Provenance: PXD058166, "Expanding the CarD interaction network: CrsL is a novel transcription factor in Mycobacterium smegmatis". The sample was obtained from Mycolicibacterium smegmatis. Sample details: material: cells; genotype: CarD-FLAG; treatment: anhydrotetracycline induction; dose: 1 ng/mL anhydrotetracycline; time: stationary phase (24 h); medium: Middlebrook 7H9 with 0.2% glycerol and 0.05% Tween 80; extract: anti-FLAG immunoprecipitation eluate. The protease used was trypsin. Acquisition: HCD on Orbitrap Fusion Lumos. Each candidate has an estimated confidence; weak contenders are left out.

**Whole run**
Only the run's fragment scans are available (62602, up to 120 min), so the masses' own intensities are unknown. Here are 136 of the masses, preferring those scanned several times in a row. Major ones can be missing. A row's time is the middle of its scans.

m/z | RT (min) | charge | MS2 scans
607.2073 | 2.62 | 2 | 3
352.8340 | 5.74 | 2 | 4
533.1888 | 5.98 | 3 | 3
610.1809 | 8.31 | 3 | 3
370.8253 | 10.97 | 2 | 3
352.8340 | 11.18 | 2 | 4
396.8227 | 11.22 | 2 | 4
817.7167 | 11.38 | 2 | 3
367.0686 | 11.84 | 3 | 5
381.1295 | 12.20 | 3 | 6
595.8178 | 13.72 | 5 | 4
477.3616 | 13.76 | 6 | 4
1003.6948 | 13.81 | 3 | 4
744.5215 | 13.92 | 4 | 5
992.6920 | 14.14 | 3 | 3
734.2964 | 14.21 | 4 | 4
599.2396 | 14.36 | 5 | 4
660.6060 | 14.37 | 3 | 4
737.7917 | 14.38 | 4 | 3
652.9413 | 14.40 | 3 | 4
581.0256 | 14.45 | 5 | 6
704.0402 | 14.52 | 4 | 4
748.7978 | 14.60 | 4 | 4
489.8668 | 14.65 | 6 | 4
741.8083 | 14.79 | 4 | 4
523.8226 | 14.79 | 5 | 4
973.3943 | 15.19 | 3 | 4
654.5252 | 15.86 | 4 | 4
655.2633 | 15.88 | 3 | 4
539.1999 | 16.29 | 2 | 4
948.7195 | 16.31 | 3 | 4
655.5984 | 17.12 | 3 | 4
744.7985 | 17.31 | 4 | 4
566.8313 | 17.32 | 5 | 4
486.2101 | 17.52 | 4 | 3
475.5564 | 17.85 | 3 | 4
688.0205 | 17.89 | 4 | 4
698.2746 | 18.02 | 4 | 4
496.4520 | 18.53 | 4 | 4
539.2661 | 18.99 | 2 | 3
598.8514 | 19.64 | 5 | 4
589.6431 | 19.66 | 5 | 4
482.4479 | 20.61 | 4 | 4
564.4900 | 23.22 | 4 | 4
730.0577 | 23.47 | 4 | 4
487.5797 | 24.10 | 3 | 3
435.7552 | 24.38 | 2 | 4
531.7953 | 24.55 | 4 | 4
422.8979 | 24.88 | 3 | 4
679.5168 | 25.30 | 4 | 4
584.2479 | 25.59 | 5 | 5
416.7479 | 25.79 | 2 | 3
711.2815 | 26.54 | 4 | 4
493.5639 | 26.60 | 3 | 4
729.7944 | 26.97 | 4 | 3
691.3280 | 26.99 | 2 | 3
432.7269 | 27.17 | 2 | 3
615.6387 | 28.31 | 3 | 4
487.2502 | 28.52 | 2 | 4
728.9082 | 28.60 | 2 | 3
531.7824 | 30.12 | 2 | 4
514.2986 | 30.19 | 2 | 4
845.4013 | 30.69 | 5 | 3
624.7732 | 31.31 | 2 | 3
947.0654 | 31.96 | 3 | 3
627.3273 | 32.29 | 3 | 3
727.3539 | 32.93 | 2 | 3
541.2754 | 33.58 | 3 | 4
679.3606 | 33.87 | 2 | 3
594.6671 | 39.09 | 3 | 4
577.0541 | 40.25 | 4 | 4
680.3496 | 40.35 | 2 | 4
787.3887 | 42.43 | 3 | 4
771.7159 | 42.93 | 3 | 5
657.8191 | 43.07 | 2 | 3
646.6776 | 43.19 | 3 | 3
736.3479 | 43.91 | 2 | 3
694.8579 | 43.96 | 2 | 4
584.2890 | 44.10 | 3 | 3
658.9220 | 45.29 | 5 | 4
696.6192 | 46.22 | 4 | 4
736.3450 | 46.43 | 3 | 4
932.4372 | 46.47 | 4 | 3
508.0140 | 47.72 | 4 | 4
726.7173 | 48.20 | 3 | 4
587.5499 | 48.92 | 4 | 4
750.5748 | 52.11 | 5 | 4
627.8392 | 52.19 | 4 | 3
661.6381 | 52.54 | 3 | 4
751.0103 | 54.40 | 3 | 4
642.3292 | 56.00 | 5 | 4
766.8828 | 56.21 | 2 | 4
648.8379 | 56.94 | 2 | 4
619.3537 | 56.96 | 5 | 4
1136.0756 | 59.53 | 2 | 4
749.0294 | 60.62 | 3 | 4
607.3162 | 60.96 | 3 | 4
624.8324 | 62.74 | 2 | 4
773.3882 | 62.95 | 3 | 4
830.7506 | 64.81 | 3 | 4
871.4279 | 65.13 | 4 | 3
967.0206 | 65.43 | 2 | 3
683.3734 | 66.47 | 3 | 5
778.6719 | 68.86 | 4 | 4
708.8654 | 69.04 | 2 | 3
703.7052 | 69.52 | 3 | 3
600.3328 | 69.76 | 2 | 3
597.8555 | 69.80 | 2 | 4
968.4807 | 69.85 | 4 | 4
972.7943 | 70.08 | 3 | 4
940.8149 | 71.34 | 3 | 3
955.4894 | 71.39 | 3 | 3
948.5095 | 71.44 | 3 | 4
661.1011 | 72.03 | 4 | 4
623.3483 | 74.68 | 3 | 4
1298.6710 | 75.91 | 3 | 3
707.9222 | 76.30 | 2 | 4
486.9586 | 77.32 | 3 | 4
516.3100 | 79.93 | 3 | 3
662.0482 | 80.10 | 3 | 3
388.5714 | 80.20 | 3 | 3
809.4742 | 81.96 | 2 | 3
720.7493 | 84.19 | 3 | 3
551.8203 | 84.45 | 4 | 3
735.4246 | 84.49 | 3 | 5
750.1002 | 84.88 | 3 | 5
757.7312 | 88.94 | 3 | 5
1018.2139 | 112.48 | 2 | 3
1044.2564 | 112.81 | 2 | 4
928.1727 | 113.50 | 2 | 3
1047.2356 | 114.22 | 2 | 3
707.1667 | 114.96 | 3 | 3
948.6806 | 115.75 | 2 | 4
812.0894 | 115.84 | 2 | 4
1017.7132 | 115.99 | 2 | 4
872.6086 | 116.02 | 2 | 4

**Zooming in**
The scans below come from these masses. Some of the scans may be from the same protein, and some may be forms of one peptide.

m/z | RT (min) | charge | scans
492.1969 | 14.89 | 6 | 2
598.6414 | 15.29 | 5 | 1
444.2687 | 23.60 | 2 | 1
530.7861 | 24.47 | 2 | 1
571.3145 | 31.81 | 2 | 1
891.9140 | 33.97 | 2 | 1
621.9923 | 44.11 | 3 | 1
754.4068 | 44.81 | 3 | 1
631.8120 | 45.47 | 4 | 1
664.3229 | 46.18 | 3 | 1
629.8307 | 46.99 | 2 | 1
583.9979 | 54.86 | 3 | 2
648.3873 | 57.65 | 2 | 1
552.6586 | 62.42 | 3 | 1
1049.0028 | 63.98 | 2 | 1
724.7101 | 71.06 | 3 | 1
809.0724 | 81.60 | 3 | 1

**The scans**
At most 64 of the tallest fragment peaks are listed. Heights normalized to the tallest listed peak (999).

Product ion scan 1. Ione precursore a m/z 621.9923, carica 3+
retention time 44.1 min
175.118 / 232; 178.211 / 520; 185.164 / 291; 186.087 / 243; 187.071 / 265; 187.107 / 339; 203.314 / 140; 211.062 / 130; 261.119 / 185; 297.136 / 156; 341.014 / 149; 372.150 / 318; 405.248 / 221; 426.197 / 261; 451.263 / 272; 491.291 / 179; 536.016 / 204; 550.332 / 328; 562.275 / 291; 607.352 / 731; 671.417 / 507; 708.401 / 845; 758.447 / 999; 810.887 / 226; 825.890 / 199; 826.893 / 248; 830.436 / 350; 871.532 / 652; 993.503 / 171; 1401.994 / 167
Potential peptides:
  KLYPNVDYYTGVIYR: 99%
From: Citrate synthase (gltA, A0R417)
Peaks accounted for: {"175.118": "y1", "405.248": "b3", "426.197": "int(PNVD)", "451.263": "y3", "550.332": "y4", "607.352": "y5", "708.401": "y6", "830.436": "b7", "993.503": "b8"}

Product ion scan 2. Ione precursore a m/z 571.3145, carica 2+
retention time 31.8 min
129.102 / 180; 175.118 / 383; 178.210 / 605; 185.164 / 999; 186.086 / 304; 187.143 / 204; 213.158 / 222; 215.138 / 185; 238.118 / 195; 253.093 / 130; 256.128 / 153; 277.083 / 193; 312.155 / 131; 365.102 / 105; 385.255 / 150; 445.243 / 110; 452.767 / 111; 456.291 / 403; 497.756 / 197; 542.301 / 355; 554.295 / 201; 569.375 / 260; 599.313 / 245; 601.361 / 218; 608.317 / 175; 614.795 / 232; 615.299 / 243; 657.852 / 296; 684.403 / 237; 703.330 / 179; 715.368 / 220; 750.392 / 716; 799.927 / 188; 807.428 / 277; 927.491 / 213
Potential peptides:
  LTNEDLAPLR: 99%
From: Permease for cytosine/purines, uracil, thiamine, allantoin transporter (MSMEG_5730, A0R475)
Peaks accounted for: {"175.118": "y1", "187.143": "a2", "215.138": "b2", "312.155": "b3-NH3", "385.255": "y3", "456.291": "y4", "569.375": "y5", "684.403": "y6", "927.491": "y8"}

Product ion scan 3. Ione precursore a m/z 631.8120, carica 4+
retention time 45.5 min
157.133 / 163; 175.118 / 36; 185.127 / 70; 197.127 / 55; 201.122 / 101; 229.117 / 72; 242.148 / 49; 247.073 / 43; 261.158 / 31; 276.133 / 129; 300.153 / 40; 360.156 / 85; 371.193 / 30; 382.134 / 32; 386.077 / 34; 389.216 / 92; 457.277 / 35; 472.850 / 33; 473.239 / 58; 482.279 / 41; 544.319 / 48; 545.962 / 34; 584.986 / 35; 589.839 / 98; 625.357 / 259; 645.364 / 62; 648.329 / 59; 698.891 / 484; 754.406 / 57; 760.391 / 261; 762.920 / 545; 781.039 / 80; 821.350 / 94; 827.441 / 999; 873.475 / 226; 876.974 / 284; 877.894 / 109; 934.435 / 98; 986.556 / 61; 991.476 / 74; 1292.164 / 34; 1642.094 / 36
Potential peptides:
  ALDMLLILHADHEQNC[Carbamidomethyl]STSTVR: 90%
From: Citrate synthase (gltA, A0R417)
Peaks accounted for: {"157.133": "a2", "175.118": "y1", "185.127": "b2", "300.153": "b3", "821.350": "y14++", "877.894": "y15++", "934.435": "y16++"}
Further peaks fit a co-eluting peptide: GAFLIDTNGVVR [z=2] - b3 276.133, b4 389.216, y5 544.319, y6 645.364, y7 760.391, y8 873.475, y9 986.556

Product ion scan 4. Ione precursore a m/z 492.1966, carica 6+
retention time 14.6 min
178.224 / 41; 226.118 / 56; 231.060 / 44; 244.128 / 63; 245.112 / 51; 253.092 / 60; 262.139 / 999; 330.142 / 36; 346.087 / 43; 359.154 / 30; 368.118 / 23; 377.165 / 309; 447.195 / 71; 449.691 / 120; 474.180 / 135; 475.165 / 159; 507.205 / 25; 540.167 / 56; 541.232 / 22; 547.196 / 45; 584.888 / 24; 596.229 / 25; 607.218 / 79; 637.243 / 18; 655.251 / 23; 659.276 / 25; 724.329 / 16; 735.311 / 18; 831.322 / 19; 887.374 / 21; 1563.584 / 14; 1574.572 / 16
Potential peptides: unidentified

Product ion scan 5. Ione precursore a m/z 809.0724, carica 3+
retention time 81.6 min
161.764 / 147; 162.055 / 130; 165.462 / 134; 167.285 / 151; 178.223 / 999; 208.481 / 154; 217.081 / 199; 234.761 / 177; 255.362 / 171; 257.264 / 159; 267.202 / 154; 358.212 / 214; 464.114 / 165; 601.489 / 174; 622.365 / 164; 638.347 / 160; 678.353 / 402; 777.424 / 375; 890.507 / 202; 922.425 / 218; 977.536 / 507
Potential peptides:
  SEGQPFLYPDNSLSLVENFLR: 90%
From: Citrate synthase (gltA, A0R417)
Peaks accounted for: {"217.081": "b2", "358.212": "int(PFL)", "678.353": "y5", "777.424": "y6", "890.507": "y7", "922.425": "b8", "977.536": "y8"}

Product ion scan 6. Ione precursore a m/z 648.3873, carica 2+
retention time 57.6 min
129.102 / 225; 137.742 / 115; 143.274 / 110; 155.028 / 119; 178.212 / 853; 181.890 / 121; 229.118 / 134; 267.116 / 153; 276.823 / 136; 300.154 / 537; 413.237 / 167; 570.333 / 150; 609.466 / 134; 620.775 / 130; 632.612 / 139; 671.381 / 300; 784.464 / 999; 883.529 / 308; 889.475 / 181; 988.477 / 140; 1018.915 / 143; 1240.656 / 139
Potential peptides:
  LDALVLTALGGPR: 99%
From: Short-chain dehydrogenase/reductase SDR (MSMEI_0515, I7G1Z1)
Peaks accounted for: {"229.118": "b2", "300.154": "b3", "413.237": "b4", "570.333": "y6", "671.381": "y7", "784.464": "y8", "883.529": "y9"}

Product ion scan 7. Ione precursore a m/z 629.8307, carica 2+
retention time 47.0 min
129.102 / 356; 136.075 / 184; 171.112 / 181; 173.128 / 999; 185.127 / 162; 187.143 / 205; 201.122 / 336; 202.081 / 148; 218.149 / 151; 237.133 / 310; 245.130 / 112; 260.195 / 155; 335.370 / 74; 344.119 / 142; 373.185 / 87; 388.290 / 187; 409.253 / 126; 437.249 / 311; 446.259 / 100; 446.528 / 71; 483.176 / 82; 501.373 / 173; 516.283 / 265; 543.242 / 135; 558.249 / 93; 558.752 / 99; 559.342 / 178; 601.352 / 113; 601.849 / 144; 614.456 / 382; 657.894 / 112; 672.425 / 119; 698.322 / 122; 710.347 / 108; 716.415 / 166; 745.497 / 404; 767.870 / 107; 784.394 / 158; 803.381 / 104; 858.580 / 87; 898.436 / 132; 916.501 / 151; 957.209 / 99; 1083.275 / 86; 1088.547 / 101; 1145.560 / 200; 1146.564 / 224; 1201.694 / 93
Potential peptides:
  LGGDDELLDIAK: 99%
From: Citrate synthase (gltA, A0R417)
Peaks accounted for: {"129.102": "y1-H2O", "171.112": "b2", "201.122": "y2-NH3", "218.149": "y2", "446.259": "y4", "559.342": "y5", "672.425": "y6", "916.501": "y8", "1088.547": "y10", "1145.560": "y11", "1146.564": "y11 iso1"}
Further peaks fit a co-eluting peptide: SIVHPSYNSNTLNNDIMLIKLK [z=4] - y2 260.195, y3 388.290, b4 437.249, y4 501.373, y5 614.456, y6 745.497, b7 784.394, y7 858.580, b8 898.436, y10 1201.694

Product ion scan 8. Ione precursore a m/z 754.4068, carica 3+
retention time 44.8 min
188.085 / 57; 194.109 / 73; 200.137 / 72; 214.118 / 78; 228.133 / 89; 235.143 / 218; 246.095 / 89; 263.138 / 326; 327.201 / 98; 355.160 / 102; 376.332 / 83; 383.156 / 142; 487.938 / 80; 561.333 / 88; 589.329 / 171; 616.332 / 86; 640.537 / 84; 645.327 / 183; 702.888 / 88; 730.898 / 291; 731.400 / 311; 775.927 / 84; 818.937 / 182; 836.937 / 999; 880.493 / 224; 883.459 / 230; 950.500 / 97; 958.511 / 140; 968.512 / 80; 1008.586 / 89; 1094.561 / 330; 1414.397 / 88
Potential peptides:
  VYVNLPDGPVIHAQLPSSQAR: 90%
From: ABC-type quaternary amine transporter (MSMEG_6521, A0R6E6)
Peaks accounted for: {"200.137": "int(NL-CO)", "214.118": "int(VN)", "228.133": "int(NL)", "235.143": "a2", "263.138": "b2", "327.201": "int(VNL)", "561.333": "a5", "589.329": "b5", "645.327": "y6", "730.898": "y14++", "731.400": "y14++ iso1", "836.937": "y16++", "950.500": "y18++", "1094.561": "y10"}

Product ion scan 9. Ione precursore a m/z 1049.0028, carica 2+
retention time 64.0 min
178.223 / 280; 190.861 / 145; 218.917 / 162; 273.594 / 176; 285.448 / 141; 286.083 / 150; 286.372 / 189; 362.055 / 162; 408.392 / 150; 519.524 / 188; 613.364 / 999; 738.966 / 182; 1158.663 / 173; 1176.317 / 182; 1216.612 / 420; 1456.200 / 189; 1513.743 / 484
Potential peptides:
  MTFGFPAEPYEVDPEIVR: 60%
From: Citrate synthase (gltA, A0R417), if the peptide is right
Peaks accounted for: {"613.364": "y5", "1216.612": "y10", "1513.743": "y13"}

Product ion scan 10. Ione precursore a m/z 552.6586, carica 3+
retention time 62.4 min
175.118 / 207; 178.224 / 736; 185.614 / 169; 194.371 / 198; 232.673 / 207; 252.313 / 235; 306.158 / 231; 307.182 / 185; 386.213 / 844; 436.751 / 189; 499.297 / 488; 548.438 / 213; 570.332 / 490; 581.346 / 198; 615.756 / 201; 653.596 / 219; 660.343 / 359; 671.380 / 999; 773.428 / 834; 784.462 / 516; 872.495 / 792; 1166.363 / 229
Relative to scan 6, the neutral mass is about 360.19 Da heavier. Recurring here: scan 6's y6, y7 and y8. Moved by the same mass: scan 6's b3 to 660.343 (b6 here), b4 to 773.428 (b7 here).
Potential peptides:
  FGRLDALVLTALGGPR: 99%
From: Short-chain dehydrogenase/reductase SDR (MSMEI_0515, I7G1Z1)
Peaks accounted for: {"175.118": "y1", "386.213": "y4", "436.751": "b8++", "499.297": "y5", "570.332": "y6", "660.343": "b6", "671.380": "y7", "773.428": "b7", "784.462": "y8", "872.495": "b8"}

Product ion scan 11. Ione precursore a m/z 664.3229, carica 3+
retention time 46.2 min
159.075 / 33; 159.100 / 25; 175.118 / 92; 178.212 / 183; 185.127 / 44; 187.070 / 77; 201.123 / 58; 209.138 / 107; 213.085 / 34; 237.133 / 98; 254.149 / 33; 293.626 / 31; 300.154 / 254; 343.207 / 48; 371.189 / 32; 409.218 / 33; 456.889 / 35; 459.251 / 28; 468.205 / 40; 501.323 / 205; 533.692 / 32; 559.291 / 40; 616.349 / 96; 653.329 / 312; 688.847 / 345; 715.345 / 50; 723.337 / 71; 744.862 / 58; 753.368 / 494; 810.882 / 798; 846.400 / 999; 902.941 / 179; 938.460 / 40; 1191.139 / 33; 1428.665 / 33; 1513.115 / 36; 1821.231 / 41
Potential peptides:
  ADIADEASTAAMIDDIGRR: 99%
From: Short-chain dehydrogenase/reductase SDR (MSMEI_0515, I7G1Z1)
Peaks accounted for: {"159.075": "a2", "175.118": "y1", "185.127": "int(IA)", "187.070": "b2", "300.154": "b3", "371.189": "b4", "468.205": "b5-H2O", "501.323": "y4", "559.291": "y10++", "616.349": "y5", "653.329": "y12++", "688.847": "y13++", "744.862": "y14-NH3++", "753.368": "y14++", "810.882": "y15++", "846.400": "y16++", "902.941": "y17++"}

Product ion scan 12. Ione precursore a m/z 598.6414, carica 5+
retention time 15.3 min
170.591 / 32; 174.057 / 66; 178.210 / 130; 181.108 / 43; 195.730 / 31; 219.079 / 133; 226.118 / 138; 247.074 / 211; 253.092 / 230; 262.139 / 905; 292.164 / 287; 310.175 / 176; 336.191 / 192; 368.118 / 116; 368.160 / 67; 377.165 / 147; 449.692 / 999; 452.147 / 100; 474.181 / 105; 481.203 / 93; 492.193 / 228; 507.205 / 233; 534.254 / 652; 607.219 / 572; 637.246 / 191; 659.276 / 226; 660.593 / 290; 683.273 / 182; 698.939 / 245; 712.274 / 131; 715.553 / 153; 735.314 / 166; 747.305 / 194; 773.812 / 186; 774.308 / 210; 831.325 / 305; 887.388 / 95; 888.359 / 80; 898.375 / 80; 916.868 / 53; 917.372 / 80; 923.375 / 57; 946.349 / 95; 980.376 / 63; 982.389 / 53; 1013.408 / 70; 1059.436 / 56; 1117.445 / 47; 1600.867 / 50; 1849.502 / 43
Potential peptides: no peptide assigned

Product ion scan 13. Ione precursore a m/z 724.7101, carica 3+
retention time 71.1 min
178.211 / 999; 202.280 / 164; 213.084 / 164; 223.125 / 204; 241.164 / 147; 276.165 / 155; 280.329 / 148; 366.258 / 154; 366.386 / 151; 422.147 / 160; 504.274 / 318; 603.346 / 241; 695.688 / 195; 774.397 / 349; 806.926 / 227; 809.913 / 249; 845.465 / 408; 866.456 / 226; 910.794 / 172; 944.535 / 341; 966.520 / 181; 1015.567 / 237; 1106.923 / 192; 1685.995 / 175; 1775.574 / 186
Potential peptides:
  [Acetyl]-STPGTGAAGATSGVAVELVDLTR: 90%
From: ABC-type quaternary amine transporter (MSMEG_6521, A0R6E6)
Peaks accounted for: {"213.084": "b2-H2O", "276.165": "y2", "504.274": "y4", "603.346": "y5", "806.926": "y17-NH3++", "845.465": "y7", "944.535": "y8", "1015.567": "y9"}

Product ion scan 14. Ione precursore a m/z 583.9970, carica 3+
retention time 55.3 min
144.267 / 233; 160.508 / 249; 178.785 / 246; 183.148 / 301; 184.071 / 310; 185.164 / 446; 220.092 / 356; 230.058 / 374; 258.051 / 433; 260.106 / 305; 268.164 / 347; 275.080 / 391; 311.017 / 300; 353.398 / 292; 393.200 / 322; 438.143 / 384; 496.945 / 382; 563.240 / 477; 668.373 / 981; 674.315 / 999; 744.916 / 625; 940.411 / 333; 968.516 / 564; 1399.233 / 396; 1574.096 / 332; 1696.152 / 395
Potential peptides: no peptide assigned

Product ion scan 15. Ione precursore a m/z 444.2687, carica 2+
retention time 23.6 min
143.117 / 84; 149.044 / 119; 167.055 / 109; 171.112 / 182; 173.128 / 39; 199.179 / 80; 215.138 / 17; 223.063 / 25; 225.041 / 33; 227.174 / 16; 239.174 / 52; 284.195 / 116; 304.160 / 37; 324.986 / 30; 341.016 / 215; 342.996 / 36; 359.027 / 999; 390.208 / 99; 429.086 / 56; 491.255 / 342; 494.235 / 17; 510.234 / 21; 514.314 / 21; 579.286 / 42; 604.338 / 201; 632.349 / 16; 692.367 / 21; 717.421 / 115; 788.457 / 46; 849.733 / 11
Potential peptides:
  VALITGASR: 99%
From: Short-chain dehydrogenase/reductase SDR (MSMEI_0515, I7G1Z1)
Peaks accounted for: {"143.117": "a2", "171.112": "b2", "284.195": "b3", "390.208": "y4", "491.255": "y5", "604.338": "y6", "717.421": "y7", "788.457": "y8"}

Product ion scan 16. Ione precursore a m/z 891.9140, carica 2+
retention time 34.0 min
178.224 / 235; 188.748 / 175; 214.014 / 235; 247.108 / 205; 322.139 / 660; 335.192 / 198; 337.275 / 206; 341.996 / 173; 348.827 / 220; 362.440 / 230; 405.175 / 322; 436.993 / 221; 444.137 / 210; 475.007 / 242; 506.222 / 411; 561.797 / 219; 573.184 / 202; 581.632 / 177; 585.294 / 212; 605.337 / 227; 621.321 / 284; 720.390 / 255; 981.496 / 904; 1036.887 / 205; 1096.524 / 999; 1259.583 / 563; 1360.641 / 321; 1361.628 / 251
Potential peptides:
  TGYTTYDGGFVNTASTK: 99%
From: Citrate synthase (gltA, A0R417)
Peaks accounted for: {"322.139": "b3", "335.192": "y3", "405.175": "b4-H2O", "506.222": "b5-H2O", "621.321": "y6", "720.390": "y7", "981.496": "y10", "1096.524": "y11", "1259.583": "y12", "1360.641": "y13"}

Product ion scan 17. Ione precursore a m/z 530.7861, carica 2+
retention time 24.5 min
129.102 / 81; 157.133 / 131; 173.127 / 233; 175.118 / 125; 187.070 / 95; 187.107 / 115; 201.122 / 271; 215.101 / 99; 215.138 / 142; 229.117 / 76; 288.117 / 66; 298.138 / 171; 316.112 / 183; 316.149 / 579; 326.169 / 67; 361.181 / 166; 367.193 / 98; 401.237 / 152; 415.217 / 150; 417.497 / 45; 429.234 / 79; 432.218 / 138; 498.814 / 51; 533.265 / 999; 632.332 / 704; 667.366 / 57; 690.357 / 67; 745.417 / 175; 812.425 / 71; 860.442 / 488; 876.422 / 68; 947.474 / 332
Potential peptides:
  ISDLVTAGER: 99%
From: Transmembrane protein (MSMEG_2668, A0QVR6)
Peaks accounted for: {"173.127": "a2", "175.118": "y1", "187.070": "int(GE)", "201.122": "b2", "229.117": "int(DL)", "298.138": "b3-H2O", "316.149": "b3", "361.181": "y3", "401.237": "a4", "415.217": "int(SDLV)", "429.234": "b4", "432.218": "y4", "533.265": "y5", "632.332": "y6", "745.417": "y7", "860.442": "y8", "947.474": "y9"}

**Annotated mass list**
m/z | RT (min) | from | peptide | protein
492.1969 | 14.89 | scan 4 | unassigned | -
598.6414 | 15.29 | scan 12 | unassigned | -
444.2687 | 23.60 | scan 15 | VALITGASR | Short-chain dehydrogenase/reductase SDR (I7G1Z1)
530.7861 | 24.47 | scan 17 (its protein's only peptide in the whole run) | ISDLVTAGER | Transmembrane protein (A0QVR6) (rests on one peptide)
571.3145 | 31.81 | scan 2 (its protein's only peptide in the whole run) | LTNEDLAPLR | Permease for cytosine/purines, uracil, thiamine, allantoin transporter (A0R475) (rests on one peptide)
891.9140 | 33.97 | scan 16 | TGYTTYDGGFVNTASTK | gltA
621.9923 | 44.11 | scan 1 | KLYPNVDYYTGVIYR | gltA
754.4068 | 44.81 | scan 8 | VYVNLPDGPVIHAQLPSSQAR | ABC-type quaternary amine transporter (A0R6E6)
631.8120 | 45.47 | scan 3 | ALDMLLILHADHEQNC[Carbamidomethyl]STSTVR | gltA
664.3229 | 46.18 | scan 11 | ADIADEASTAAMIDDIGRR | Short-chain dehydrogenase/reductase SDR (I7G1Z1)
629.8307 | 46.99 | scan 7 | LGGDDELLDIAK | gltA
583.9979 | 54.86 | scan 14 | unassigned | -
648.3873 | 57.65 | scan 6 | LDALVLTALGGPR | Short-chain dehydrogenase/reductase SDR (I7G1Z1)
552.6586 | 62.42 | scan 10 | FGRLDALVLTALGGPR | Short-chain dehydrogenase/reductase SDR (I7G1Z1)
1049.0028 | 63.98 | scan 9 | MTFGFPAEPYEVDPEIVR (uncertain) | gltA, if the peptide is right
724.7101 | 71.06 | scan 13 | [Acetyl]-STPGTGAAGATSGVAVELVDLTR | ABC-type quaternary amine transporter (A0R6E6)
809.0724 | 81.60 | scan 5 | SEGQPFLYPDNSLSLVENFLR | gltA

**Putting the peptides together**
- Scans 1, 3, 5, 7 and 16: 5 peptides of Citrate synthase (gltA, A0R417). These scans cover residues 44-60, 186-206, 225-246, 337-348 and 364-378 of its 434 residues. Scan 9 may belong here too.
- Scans 6, 10, 11 and 15: 4 peptides of Short-chain dehydrogenase/reductase SDR (MSMEI_0515, I7G1Z1). These scans cover residues 9-17 and 64-98 of its 233 residues.
- Scans 8 and 13: 2 peptides of ABC-type quaternary amine transporter (MSMEG_6521, A0R6E6). These scans cover residues 2-24 and 314-334 of its 354 residues.